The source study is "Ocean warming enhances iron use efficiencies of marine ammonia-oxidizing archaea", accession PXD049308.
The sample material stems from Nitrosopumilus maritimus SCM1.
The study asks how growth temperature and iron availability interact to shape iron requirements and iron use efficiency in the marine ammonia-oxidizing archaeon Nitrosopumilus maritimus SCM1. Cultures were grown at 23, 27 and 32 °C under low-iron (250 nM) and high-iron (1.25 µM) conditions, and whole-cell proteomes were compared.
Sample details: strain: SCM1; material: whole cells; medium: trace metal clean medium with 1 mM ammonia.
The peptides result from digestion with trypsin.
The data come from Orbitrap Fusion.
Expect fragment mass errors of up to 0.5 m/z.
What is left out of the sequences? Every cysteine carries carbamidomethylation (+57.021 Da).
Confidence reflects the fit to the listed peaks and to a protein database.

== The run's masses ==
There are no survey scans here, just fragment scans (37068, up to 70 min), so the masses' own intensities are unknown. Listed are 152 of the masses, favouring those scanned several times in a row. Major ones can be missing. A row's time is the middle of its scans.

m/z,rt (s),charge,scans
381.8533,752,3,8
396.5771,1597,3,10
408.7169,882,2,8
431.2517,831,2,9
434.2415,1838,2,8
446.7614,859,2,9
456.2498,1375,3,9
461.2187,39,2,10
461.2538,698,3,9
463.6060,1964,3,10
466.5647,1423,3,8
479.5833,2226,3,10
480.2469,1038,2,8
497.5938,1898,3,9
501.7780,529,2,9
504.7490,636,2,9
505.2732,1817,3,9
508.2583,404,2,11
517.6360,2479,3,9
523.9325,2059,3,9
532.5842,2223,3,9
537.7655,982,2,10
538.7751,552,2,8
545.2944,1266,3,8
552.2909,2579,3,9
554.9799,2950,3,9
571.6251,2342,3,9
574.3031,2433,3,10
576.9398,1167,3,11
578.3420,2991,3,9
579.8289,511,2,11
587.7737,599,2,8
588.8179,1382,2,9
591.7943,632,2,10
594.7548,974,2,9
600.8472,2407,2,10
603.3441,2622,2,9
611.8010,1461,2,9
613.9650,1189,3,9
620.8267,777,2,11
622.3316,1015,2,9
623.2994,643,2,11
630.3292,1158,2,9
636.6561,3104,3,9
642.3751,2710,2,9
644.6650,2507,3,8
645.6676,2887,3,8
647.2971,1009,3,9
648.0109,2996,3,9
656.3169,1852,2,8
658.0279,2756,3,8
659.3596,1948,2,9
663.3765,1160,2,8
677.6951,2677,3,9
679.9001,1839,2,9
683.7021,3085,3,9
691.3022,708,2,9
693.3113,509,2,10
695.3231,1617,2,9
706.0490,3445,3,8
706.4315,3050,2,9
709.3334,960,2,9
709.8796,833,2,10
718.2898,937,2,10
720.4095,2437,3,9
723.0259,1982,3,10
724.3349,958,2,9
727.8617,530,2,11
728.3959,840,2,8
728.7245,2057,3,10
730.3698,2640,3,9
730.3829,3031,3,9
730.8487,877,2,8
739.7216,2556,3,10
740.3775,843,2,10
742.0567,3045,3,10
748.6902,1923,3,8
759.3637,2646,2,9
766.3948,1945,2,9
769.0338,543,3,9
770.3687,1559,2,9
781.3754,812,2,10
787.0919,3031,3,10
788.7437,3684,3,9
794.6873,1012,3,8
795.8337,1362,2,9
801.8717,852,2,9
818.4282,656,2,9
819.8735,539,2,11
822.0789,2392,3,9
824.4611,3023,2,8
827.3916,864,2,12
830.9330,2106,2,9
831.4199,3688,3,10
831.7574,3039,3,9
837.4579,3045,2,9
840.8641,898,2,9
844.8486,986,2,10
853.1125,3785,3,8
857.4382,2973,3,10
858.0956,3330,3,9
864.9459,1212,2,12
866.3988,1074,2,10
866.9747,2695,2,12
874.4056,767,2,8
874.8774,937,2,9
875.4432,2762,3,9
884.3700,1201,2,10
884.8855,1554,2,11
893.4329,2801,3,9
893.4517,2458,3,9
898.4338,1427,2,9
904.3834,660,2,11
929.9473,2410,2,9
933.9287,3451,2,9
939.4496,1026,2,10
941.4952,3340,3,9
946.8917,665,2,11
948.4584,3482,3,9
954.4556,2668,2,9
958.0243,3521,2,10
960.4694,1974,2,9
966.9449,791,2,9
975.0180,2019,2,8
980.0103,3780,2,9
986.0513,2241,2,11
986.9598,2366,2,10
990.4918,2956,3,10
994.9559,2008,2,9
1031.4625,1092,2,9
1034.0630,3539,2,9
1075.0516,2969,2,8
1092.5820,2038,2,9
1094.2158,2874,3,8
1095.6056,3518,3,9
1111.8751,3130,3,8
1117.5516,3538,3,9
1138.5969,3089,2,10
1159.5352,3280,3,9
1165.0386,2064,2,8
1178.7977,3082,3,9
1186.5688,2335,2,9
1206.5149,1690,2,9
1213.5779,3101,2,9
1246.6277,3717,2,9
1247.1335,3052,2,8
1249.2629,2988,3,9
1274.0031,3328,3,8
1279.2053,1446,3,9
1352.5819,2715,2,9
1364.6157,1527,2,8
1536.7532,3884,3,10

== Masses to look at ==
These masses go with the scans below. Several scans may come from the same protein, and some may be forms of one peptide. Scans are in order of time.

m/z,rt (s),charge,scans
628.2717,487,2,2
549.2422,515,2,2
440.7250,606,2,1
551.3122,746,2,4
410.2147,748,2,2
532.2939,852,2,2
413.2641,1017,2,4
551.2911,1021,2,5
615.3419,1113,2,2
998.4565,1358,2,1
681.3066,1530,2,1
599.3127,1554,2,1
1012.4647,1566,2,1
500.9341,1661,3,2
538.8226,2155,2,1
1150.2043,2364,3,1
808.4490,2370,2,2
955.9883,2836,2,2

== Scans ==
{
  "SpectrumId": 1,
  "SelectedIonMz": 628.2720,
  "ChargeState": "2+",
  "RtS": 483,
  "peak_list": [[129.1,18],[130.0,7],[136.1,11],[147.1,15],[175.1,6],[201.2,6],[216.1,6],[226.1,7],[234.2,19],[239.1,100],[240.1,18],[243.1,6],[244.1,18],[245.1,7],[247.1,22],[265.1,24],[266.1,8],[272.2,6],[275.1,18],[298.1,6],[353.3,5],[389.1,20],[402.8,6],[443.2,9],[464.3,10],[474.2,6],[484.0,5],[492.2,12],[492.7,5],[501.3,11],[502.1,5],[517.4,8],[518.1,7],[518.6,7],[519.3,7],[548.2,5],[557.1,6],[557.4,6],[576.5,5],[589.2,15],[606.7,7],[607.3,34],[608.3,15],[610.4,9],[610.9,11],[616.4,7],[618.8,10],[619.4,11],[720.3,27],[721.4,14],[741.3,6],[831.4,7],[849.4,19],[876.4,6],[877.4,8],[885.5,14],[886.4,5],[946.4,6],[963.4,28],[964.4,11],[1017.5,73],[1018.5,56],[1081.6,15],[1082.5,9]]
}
Interpreted peaks: 147.1: y1 +K; 234.2: y2 +S; 492.2: y4 +EE; 607.3: y5 +D; 720.3: y6 +L; 849.4: y7 +E; 963.4: y8 +N; 129.1: y1-H2O; 216.1: y2-H2O; 474.2: y4-H2O; 589.2: y5-H2O; 831.4: y7-H2O; 946.4: y8-NH3; 275.1: b2-H2O; 389.1: b3-H2O; 518.1: b4-H2O; 519.3: b4-NH3; 876.4: b7-NH3; 265.1: a2; 619.4: prec-H2O²⁺; 136.1: Imm-Y; 608.3: y5 isotope; 721.4: y6 isotope; 964.4: y8 isotope
First choice: EYNELDEESK [0.99]

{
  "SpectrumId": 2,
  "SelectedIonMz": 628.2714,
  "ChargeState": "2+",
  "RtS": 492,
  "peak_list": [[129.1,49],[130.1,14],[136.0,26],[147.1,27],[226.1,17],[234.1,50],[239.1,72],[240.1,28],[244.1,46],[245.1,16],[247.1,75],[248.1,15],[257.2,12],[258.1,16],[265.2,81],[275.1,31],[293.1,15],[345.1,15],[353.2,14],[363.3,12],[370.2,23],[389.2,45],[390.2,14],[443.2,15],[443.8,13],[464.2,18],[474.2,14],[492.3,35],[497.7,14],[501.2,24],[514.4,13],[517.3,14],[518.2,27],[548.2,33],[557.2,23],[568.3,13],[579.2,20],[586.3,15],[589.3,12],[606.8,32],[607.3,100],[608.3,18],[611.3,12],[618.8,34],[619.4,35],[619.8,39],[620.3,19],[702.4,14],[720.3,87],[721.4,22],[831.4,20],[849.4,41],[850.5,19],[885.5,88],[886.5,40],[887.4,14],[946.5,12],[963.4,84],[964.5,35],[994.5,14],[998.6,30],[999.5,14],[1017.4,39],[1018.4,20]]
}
The same precursor as scan 1 and at about the same time. Shared peaks include that scan's y1, y2, y4, y5, y6, y7 and y8.
Interpreted peaks: 147.1: y1 +K; 234.1: y2 +S; 363.3: y3 +E; 492.3: y4 +E; 607.3: y5 +D; 720.3: y6 +L; 849.4: y7 +E; 963.4: y8 +N; 293.1: b2 +EY; 129.1: y1-H2O; 345.1: y3-H2O; 474.2: y4-H2O; 589.3: y5-H2O; 702.4: y6-H2O; 831.4: y7-H2O; 946.5: y8-NH3; 275.1: b2-H2O; 389.2: b3-H2O; 518.2: b4-H2O; 265.2: a2; 619.4: prec-H2O²⁺; 136.0: Imm-Y; 608.3: y5 isotope; 721.4: y6 isotope; 850.5: y7 isotope; 964.5: y8 isotope
First choice: EYNELDEESK [0.99]

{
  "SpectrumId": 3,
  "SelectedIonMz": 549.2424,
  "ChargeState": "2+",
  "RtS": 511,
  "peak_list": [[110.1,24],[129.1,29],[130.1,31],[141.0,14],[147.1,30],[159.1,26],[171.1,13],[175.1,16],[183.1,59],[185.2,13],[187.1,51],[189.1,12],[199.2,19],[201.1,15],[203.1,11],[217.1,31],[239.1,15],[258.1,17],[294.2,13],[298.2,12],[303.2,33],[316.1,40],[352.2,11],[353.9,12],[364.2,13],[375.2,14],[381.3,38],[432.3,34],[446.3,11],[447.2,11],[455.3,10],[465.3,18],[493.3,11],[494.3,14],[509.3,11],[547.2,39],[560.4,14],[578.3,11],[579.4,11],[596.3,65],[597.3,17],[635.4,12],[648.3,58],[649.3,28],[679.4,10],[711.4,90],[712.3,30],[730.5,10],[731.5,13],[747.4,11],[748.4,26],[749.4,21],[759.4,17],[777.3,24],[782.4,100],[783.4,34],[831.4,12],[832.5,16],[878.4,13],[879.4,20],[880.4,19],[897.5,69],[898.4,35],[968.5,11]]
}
Interpreted peaks: 147.1: y1 +K; 294.2: y2 +F; 381.3: y3 +S; 509.3: y4 +Q; 596.3: y5 +S; 711.4: y6 +D; 782.4: y7 +A; 897.5: y8 +D; 968.5: y9 +A; 130.1: b1 +[Acetyl]-S; 201.1: b2 +A; 316.1: b3 +D; 129.1: y1-H2O; 364.2: y3-NH3; 578.3: y5-H2O; 879.4: y8-H2O; 183.1: b2-H2O; 298.2: b3-H2O; 597.3: y5 isotope; 712.3: y6 isotope; 783.4: y7 isotope; 898.4: y8 isotope
First choice: [Acetyl]-SADADSQSFK [0.99]

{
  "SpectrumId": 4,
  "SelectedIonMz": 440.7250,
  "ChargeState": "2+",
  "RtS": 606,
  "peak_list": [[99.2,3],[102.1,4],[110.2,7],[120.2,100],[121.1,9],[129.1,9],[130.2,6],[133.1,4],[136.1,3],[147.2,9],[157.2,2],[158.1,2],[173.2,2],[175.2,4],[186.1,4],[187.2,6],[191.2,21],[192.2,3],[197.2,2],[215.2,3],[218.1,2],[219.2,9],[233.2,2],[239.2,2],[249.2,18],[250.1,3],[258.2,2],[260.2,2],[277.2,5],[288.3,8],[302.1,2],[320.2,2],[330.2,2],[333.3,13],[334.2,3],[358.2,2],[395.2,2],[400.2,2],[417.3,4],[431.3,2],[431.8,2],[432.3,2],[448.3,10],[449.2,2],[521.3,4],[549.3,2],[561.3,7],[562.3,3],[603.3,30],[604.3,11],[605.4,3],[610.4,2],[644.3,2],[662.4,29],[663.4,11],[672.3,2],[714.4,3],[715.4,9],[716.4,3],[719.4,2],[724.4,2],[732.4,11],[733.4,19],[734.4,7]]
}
Interpreted peaks: 147.2: y1 +K; 333.3: y3 +GE; 448.3: y4 +D; 561.3: y5 +L; 662.4: y6 +T; 733.4: y7 +A; 219.2: b2 +FA; 320.2: b3 +T; 605.4: b6 +LDG; 734.4: b7 +E; 129.1: y1-H2O; 258.2: y2-H2O; 715.4: y7-H2O; 302.1: b3-H2O; 191.2: a2; 449.2: y4 isotope; 562.3: y5 isotope; 663.4: y6 isotope
First choice: FATLDGEK [0.99]

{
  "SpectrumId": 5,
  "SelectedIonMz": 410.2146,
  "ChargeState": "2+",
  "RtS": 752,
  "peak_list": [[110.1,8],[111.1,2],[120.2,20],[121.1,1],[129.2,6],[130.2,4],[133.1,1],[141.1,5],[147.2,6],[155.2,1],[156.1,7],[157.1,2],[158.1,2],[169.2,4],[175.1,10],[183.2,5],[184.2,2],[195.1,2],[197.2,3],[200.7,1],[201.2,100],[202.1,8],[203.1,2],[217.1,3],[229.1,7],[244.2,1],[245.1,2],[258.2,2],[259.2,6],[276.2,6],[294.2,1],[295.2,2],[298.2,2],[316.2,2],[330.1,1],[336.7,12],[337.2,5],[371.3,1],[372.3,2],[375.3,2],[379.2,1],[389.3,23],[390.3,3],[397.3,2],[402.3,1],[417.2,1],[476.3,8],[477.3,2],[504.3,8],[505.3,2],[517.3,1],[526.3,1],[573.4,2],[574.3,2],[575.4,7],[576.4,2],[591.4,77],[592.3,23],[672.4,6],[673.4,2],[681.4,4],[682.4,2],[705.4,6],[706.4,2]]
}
Interpreted peaks: 175.1: y1 +R; 276.2: y2 +T; 389.3: y3 +L; 504.3: y4 +D; 591.4: y5 +S; 229.1: b2 +DI; 158.1: y1-NH3; 258.2: y2-H2O; 259.2: y2-NH3; 372.3: y3-NH3; 573.4: y5-H2O; 298.2: b3-H2O; 201.2: a2; 390.3: y3 isotope; 505.3: y4 isotope; 592.3: y5 isotope
First choice: DISDLTR [0.99]

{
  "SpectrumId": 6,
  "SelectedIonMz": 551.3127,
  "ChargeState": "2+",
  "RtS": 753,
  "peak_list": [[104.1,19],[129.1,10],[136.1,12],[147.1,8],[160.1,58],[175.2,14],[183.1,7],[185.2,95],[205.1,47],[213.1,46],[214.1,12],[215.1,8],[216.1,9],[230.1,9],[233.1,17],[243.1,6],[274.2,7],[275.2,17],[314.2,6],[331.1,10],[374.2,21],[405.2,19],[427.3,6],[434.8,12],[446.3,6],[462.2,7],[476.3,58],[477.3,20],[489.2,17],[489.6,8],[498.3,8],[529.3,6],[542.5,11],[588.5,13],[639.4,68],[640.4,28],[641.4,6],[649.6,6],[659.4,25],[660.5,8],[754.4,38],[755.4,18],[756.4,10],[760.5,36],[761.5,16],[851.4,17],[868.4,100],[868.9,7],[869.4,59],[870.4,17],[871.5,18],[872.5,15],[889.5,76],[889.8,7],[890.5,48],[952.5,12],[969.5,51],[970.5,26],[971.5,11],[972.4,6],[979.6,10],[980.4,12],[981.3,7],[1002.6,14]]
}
Interpreted peaks: 147.1: y1 +K; 275.2: y3 +GA; 374.2: y4 +V; 489.2: y5 +D; 588.5: y6 +V; 659.4: y7 +A; 760.5: y8 +T; 889.5: y9 +E; 1002.6: y10 +I; 213.1: b2 +VI; 129.1: y1-H2O; 871.5: y9-H2O; 185.2: a2; 314.2: a3; 542.5: prec-H2O²⁺; 660.5: y7 isotope; 761.5: y8 isotope
First choice: VIETAVDVGAK [0.99]

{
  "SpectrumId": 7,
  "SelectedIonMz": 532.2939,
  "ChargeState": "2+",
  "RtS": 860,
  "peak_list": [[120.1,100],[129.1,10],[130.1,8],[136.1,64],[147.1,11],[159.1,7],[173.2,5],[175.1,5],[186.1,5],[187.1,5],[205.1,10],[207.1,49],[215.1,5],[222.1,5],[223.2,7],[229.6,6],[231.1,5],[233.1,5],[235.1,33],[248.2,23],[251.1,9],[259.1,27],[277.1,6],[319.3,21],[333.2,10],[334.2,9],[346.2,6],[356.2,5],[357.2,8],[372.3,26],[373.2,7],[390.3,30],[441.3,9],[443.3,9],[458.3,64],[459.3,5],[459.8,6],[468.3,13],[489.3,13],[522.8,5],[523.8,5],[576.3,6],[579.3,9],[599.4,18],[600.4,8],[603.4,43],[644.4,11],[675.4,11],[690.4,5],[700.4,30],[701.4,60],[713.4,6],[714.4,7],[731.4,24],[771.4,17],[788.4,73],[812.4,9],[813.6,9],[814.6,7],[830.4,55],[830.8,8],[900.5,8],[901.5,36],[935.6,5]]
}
Interpreted peaks: 147.1: y1 +K; 372.3: y4 +PGA; 443.3: y5 +A; 222.1: y5²⁺; 599.4: y7 +GV; 700.4: y8 +T; 813.6: y9 +I; 900.5: y10 +S; 251.1: b2 +YS; 129.1: y1-H2O; 233.1: b2-H2O; 346.2: b3-H2O; 603.4: b6-H2O; 771.4: b8-H2O; 223.2: a2; 373.2: y4 isotope; 600.4: y7 isotope
First choice: YSITGVAPGAK [0.99]

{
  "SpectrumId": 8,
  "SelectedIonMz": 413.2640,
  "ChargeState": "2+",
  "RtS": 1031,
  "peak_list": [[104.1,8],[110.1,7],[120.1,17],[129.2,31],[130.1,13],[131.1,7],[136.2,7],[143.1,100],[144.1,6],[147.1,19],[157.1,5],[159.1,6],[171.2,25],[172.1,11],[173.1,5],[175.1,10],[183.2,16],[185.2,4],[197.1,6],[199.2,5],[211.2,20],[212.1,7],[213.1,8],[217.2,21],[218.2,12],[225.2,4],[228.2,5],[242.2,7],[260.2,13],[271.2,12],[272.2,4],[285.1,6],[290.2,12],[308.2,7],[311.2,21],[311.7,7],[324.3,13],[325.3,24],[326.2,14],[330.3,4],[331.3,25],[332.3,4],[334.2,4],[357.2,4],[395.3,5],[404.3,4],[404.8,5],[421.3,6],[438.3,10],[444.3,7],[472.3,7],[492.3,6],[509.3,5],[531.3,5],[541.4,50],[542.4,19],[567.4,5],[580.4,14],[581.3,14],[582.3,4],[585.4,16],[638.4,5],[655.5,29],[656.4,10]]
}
Interpreted peaks: 147.1: y1 +K; 218.2: y2 +A; 331.3: y3 +L; 444.3: y4 +I; 541.4: y5 +P; 271.2: y5²⁺; 655.5: y6 +N; 171.2: b2 +GL; 285.1: b3 +N; 129.2: y1-H2O; 638.4: y6-NH3; 143.1: a2; 542.4: y5 isotope; 656.4: y6 isotope
First choice: GLNPILAK [0.99]

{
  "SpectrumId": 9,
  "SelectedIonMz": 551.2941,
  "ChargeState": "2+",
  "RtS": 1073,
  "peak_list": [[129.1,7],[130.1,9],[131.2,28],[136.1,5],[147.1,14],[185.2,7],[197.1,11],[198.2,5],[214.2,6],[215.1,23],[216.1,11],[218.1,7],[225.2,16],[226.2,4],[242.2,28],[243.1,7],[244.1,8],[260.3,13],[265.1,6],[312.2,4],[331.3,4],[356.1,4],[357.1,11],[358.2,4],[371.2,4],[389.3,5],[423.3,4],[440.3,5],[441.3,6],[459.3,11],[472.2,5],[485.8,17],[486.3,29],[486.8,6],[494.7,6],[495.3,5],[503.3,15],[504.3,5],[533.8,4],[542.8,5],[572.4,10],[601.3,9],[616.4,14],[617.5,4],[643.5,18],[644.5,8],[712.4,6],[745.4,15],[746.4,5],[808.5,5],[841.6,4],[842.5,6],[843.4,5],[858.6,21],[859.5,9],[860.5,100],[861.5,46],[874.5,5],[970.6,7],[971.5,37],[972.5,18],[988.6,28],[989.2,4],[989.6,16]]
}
Interpreted peaks: 147.1: y1 +K; 260.3: y2 +L; 389.3: y3 +E; 503.3: y4 +N; 616.4: y5 +L; 745.4: y6 +E; 860.5: y7 +D; 988.6: y8 +Q; 242.2: b2 +IQ; 357.1: b3 +D; 486.3: b4 +E; 129.1: y1-H2O; 130.1: y1-NH3; 371.2: y3-H2O; 970.6: y8-H2O; 971.5: y8-NH3; 485.8: y8-H2O²⁺; 225.2: b2-NH3; 214.2: a2; 504.3: y4 isotope; 617.5: y5 isotope; 746.4: y6 isotope; 861.5: y7 isotope; 972.5: y8-NH3 isotope
First choice: IQDELNELK [0.99]

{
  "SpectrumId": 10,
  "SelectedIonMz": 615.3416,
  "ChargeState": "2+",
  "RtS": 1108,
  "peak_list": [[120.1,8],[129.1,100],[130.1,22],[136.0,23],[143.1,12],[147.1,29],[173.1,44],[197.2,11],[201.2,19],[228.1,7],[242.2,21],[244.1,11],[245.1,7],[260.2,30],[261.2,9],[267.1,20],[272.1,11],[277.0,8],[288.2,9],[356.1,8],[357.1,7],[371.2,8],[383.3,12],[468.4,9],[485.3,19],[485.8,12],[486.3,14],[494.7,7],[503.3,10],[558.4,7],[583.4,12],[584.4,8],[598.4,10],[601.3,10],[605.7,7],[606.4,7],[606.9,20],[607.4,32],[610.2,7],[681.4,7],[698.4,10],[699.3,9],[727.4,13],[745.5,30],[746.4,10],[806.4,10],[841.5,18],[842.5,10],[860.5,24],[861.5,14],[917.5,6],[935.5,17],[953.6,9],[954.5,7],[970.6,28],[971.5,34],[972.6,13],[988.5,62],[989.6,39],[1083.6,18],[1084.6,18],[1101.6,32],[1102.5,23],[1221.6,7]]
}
Relative to scan 9, the neutral mass is about 128.10 Da heavier. The peaks in common include that scan's y1, y2, y4, y6, y7 and y8. Shifted by that mass: that scan's b3 to 485.3 (b4 here).
Interpreted peaks: 147.1: y1 +K; 260.2: y2 +L; 503.3: y4 +NE; 745.5: y6 +EL; 860.5: y7 +D; 988.5: y8 +Q; 494.7: y8²⁺; 1101.6: y9 +I; 242.2: b2 +KI; 485.3: b4 +QD; 727.4: b6 +EL; 841.5: b7 +N; 970.6: b8 +E; 1083.6: b9 +L; 129.1: y1-H2O; 371.2: y3-H2O; 598.4: y5-H2O; 971.5: y8-NH3; 468.4: b4-NH3; 953.6: b8-NH3; 485.8: b8²⁺ or y8-H2O²⁺; 606.4: prec-H2O²⁺; 746.4: y6 isotope; 861.5: y7 isotope; 972.6: y8-NH3 isotope; 989.6: y8 isotope; 1102.5: y9 isotope
First choice: KIQDELNELK [0.99]

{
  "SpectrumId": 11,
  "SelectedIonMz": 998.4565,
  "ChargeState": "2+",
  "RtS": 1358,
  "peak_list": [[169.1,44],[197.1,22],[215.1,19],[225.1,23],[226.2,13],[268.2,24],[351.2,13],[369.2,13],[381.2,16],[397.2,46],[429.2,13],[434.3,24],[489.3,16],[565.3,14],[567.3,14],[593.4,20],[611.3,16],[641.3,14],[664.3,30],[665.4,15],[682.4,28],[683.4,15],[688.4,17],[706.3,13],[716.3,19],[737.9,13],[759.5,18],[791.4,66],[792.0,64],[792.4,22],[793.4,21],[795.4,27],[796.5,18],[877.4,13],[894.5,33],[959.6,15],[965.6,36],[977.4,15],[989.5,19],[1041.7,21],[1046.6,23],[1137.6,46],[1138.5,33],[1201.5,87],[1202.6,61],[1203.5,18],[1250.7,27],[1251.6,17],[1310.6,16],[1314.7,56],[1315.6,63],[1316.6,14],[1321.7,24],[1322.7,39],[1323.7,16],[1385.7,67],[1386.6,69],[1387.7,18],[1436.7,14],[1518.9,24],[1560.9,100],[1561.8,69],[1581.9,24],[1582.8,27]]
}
Interpreted peaks: 434.3: y4; 664.3: y6 +TE; 793.4: y7 +E; 894.5: y8 +T; 1201.5: y10 +CM[Oxidation]; 1314.7: y11 +I; 1385.7: y12 +A; 1581.9: y14 +PV; 791.4: y14²⁺; 611.3: b6; 682.4: b7 +A; 795.4: b8 +I; 225.1: b2-H2O; 397.2: b4-H2O; 593.4: b6-H2O; 215.1: a2; 877.4: y8-NH3 or y16²⁺; 989.5: prec-H2O²⁺; 665.4: y6 isotope; 683.4: b7 isotope; 796.5: b8 isotope; 1202.6: y10 isotope; 1386.6: y12 isotope; 1582.8: y14 isotope
First choice: ELGDPVAICM[Oxidation]TETESATR [0.99]

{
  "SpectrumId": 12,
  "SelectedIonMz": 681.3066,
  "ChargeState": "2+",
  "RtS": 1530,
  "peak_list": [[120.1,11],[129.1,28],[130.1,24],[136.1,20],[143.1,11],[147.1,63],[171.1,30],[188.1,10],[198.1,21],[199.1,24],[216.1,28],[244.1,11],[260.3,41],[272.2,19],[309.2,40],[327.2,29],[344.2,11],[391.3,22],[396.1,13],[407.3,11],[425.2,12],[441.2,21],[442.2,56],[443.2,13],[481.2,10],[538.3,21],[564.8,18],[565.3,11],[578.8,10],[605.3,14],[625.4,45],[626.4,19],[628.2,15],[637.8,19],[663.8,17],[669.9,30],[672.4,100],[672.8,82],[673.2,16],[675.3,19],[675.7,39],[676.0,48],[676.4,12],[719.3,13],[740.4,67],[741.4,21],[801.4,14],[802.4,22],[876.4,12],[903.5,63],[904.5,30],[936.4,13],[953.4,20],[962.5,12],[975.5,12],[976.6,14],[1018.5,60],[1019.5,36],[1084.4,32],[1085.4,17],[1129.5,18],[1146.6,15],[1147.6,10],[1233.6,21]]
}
Interpreted peaks: 147.1: y1 +K; 260.3: y2 +I; 391.3: y3 +M; 538.3: y4 +F; 625.4: y5 +S; 740.4: y6 +D; 903.5: y7 +Y; 1018.5: y8 +D; 1146.6: y9 +Q; 1233.6: y10 +S; 216.1: b2 +QS; 344.2: b3 +Q; 129.1: y1-H2O; 1129.5: y9-NH3; 198.1: b2-H2O; 199.1: b2-NH3; 327.2: b3-NH3; 441.2: b4-H2O; 442.2: b4-NH3; 605.3: b5-NH3; 719.3: b6-H2O; 953.4: b8-H2O; 1084.4: b9-H2O; 188.1: a2; 672.4: prec-H2O²⁺; 120.1: Imm-F; 136.1: Imm-Y; 443.2: b4-NH3 isotope; 626.4: y5 isotope; 741.4: y6 isotope; 904.5: y7 isotope; 1019.5: y8 isotope; 1147.6: y9 isotope
First choice: QSQDYDSFMIK [0.99]

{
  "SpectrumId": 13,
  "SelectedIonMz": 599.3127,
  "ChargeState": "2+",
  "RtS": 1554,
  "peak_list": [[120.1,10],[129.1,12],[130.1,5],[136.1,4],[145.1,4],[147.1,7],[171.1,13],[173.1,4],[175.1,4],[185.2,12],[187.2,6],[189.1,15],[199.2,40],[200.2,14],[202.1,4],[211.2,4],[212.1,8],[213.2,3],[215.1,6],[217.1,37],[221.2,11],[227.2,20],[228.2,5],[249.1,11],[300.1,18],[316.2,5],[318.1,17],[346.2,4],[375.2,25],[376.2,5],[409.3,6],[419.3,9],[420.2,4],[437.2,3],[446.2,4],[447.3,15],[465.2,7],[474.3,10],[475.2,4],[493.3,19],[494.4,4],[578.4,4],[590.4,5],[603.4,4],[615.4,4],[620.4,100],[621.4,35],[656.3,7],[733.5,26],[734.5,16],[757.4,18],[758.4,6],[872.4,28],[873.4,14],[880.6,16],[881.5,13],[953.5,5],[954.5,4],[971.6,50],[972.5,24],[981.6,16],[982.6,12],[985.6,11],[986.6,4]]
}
Interpreted peaks: 147.1: y1 +K; 409.3: y3 +YV; 620.4: y5 +PN; 733.5: y6 +I; 880.6: y7 +F; 981.6: y8 +T; 217.1: b2 +TD; 318.1: b3 +T; 465.2: b4 +F; 578.4: b5 +I; 129.1: y1-H2O; 603.4: y5-NH3; 199.2: b2-H2O; 300.1: b3-H2O; 447.3: b4-H2O; 189.1: a2; 437.2: a4; 590.4: prec-H2O²⁺; 120.1: Imm-F; 136.1: Imm-Y; 621.4: y5 isotope; 734.5: y6 isotope; 982.6: y8 isotope
First choice: TDTFIPNYVK [0.99]

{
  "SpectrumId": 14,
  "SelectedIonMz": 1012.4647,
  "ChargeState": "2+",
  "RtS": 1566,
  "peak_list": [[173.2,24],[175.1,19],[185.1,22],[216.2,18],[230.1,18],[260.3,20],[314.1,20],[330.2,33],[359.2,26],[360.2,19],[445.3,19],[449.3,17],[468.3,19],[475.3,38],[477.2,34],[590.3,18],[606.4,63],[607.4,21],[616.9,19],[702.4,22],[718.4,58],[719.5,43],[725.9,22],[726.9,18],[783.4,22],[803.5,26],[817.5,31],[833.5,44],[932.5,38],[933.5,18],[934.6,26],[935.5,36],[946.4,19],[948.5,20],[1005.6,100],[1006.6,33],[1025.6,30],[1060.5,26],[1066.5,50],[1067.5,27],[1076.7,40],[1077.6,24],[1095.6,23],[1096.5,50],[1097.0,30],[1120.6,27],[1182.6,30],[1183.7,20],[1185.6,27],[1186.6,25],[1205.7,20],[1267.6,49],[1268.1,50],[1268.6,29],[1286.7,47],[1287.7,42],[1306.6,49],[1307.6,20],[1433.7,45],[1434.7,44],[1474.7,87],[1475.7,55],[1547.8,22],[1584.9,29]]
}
Interpreted peaks: 260.3: y2 +IK; 946.4: b8; 702.4: b6-NH3; 1060.5: b9-NH3 or y9-H2O
First choice: MDNSRDLNMDCIVAEIK [0.35]

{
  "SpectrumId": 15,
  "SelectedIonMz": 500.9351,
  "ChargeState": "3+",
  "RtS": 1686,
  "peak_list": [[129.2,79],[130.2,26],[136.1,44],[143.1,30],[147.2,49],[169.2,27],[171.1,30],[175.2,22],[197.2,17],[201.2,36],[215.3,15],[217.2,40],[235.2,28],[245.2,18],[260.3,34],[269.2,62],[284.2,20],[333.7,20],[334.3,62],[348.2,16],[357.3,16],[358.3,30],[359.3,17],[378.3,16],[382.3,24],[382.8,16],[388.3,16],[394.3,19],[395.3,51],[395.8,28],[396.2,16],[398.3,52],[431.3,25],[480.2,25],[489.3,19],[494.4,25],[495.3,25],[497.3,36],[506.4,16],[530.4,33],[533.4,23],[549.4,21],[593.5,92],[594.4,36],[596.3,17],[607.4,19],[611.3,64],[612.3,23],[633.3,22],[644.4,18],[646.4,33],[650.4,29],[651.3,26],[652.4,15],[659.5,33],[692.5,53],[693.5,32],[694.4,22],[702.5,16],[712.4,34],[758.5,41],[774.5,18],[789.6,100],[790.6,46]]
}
Interpreted peaks: 147.2: y1 +K; 260.3: y2 +I; 359.3: y3 +V; 506.4: y4 +F; 593.5: y5 +S; 692.5: y6 +V; 789.6: y7 +P; 395.3: y7²⁺; 269.2: b2 +MH; 398.3: b3 +E; 497.3: b4 +V; 611.3: b5 +N; 712.4: b6 +T; 129.2: y1-H2O; 489.3: y4-NH3 or b9-H2O²⁺; 594.4: y5 isotope; 612.3: b5 isotope; 790.6: y7 isotope
First choice: MHEVNTPVSFVIK [0.99]

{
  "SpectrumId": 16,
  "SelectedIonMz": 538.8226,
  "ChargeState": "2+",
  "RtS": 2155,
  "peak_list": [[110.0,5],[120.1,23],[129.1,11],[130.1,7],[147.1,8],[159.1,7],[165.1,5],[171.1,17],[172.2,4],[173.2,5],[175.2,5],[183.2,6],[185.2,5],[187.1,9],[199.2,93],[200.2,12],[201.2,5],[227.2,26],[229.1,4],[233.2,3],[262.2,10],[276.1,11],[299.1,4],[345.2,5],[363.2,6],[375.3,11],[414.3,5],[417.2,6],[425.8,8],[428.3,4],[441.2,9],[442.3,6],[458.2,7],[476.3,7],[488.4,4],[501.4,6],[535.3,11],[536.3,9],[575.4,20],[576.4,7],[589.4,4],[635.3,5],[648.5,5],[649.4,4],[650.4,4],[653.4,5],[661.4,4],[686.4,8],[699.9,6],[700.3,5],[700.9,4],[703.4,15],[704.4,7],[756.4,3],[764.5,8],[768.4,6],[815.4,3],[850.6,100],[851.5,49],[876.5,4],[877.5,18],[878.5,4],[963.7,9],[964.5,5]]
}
Interpreted peaks: 147.1: y1 +K; 262.2: y2 +D; 375.3: y3 +I; 488.4: y4 +I; 575.4: y5 +S; 703.4: y6 +Q; 850.6: y7 +F; 425.8: y7²⁺; 963.7: y8 +I; 227.2: b2 +LI; 589.4: b5 +FQS; 129.1: y1-H2O; 686.4: y6-NH3; 199.2: a2; 120.1: Imm-F; 576.4: y5 isotope; 704.4: y6 isotope; 851.5: y7 isotope; 964.5: y8 isotope
First choice: LIFQSIIDK [0.99]

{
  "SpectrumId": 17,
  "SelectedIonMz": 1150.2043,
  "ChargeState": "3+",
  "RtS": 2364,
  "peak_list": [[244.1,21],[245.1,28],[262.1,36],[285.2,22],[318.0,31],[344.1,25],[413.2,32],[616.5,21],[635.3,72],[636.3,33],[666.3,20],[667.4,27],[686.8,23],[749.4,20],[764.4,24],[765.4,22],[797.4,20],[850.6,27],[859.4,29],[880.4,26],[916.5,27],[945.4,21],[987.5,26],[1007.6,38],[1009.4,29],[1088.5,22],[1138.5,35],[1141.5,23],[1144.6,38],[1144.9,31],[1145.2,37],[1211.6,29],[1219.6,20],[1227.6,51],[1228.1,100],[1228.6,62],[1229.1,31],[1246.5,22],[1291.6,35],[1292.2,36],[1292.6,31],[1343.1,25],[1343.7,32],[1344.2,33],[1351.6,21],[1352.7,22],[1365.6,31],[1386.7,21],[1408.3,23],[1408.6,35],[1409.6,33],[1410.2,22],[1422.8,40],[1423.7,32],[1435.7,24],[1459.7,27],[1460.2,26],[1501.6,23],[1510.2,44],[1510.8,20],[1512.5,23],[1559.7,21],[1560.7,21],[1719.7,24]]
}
Interpreted peaks: 262.1: y2 +DK; 635.3: y5 +PFE; 764.4: y6 +E; 1007.6: y8 +KD; 1211.6: y10 +GF; 859.4: y14²⁺; 1227.6: y21²⁺; 1291.6: y22²⁺ +K; 1365.6: y23²⁺ +F; 1408.6: y24²⁺ +S; 318.0: b3 +TSE; 1343.1: b24²⁺; 244.1: y2-H2O; 245.1: y2-NH3; 413.2: b4-H2O; 1144.6: prec-H2O³⁺; 636.3: y5 isotope
First choice: TSELTTSFKPVQDIAICGECGFKDEPFEDK [0.90]

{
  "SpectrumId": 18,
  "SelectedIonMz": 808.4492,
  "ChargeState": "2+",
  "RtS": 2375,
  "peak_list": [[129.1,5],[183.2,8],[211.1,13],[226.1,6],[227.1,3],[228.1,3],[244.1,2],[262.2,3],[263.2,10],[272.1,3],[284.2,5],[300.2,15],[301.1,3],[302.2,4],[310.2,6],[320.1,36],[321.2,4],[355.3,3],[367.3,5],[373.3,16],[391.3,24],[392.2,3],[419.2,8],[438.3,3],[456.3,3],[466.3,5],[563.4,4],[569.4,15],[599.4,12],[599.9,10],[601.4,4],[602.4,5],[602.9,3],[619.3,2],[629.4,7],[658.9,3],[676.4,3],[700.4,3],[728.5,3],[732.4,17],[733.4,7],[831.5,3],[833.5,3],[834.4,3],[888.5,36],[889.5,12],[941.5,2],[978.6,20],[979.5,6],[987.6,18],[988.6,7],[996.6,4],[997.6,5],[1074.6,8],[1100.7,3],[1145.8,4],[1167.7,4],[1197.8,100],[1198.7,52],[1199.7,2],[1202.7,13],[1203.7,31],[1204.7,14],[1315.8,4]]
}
Interpreted peaks: 373.3: y3 +PTR; 569.4: y5 +PV; 732.4: y6 +Y; 831.5: y7 +V; 888.5: y8 +G; 987.6: y9 +V; 1100.7: y10 +L; 1197.8: y11 +P; 599.4: y11²⁺; 263.2: b2 +FD; 320.1: b3 +G; 419.2: b4 +V; 629.4: b6 +PL; 728.5: b7 +V; 355.3: y3-H2O; 302.2: b3-H2O; 391.3: a4; 601.4: a6; 733.4: y6 isotope; 889.5: y8 isotope; 988.6: y9 isotope; 1198.7: y11 isotope
First choice: FDGVPLVGVYPVPTR [0.99]

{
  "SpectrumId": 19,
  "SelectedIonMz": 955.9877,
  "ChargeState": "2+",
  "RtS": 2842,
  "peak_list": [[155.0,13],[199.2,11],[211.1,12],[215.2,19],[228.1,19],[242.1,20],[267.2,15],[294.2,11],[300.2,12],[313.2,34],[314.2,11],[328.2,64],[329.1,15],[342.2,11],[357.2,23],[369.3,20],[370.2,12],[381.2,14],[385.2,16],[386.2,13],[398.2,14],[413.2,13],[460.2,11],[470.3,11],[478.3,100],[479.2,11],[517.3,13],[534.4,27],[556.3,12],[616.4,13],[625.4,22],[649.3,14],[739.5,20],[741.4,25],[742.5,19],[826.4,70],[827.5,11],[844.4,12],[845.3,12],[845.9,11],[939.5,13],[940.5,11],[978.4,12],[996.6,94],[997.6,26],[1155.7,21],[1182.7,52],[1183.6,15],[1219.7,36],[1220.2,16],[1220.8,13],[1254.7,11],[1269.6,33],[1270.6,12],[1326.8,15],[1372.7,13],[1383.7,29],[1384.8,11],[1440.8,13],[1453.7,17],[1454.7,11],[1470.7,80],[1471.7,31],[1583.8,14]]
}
Interpreted peaks: 294.2: y2 +FK; 381.2: y3 +S; 478.3: y4 +P; 739.5: y6 +NF; 826.4: y7 +S; 939.5: y8 +I; 470.3: y8²⁺; 996.6: y9 +G; 1182.7: y10 +W; 1269.6: y11 +S; 1383.7: y12 +N; 1470.7: y13 +S; 1583.8: y14 +I; 215.2: b2 +VD; 328.2: b3 +I; 460.2: y4-H2O; 1453.7: y13-NH3; 1155.7: b11-NH3; 300.2: a3; 413.2: a4; 625.4: y5 or b6-NH3; 479.2: y4 isotope; 827.5: y7 isotope; 997.6: y9 isotope; 1183.6: y10 isotope; 1270.6: y11 isotope; 1384.8: y12 isotope; 1454.7: y13-NH3 isotope; 1471.7: y13 isotope
First choice: VDIISNSWGISNFPSFK [0.99]

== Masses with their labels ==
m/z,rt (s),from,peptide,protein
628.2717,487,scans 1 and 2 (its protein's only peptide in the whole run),EYNELDEESK,PAS/PAC sensor protein (A9A4A9) (rests on one peptide)
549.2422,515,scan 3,[Acetyl]-SADADSQSFK,Uncharacterized protein (A9A263)
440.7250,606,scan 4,FATLDGEK,Regulatory protein ArsR (A9A646)
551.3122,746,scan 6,VIETAVDVGAK,Regulatory protein ArsR (A9A646)
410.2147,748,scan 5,DISDLTR,Regulatory protein ArsR (A9A646)
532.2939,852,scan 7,YSITGVAPGAK,Peptidase S8 and S53 subtilisin kexin sedolisin (A9A4Y7)
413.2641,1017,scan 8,GLNPILAK,Regulatory protein ArsR (A9A646)
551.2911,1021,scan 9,IQDELNELK,Uncharacterized protein (A9A263)
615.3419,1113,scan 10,KIQDELNELK,Uncharacterized protein (A9A263)
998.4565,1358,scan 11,ELGDPVAICM[Oxidation]TETESATR,Regulatory protein ArsR (A9A646)
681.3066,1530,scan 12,QSQDYDSFMIK,Peptidase S8 and S53 subtilisin kexin sedolisin (A9A4Y7)
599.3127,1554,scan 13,TDTFIPNYVK,Peptidase S8 and S53 subtilisin kexin sedolisin (A9A4Y7)
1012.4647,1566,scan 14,MDNSRDLNMDCIVAEIK (only a guess),-
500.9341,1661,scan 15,MHEVNTPVSFVIK,Peptidase S8 and S53 subtilisin kexin sedolisin (A9A4Y7)
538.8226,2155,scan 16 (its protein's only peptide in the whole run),LIFQSIIDK,NAD-dependent epimerase/dehydratase (A9A123) (rests on one peptide)
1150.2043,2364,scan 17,TSELTTSFKPVQDIAICGECGFKDEPFEDK,Regulatory protein ArsR (A9A646)
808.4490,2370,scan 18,FDGVPLVGVYPVPTR,Peptidase S8 and S53 subtilisin kexin sedolisin (A9A4Y7)
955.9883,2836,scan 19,VDIISNSWGISNFPSFK,Peptidase S8 and S53 subtilisin kexin sedolisin (A9A4Y7)

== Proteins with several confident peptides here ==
- Scans 3, 9 and 10: 3 peptides of Uncharacterized protein (Nmar_0580, A9A263). These scans cover residues 2-11 and 20-29 of its 102 residues.
- Scans 4, 5, 6, 8, 11 and 17: 6 peptides of Regulatory protein ArsR (Nmar_1628, A9A646). These scans cover residues 516-522, 524-531, 573-583, 587-612 and 684-713 of its 723 residues.
- Scans 7, 12, 13, 15, 18 and 19: 6 peptides of Peptidase S8 and S53 subtilisin kexin sedolisin (Nmar_1545, A9A4Y7). These scans cover residues 449-459, 496-512, 668-678, 818-827, 925-939 and 1013-1025 of its 1269 residues.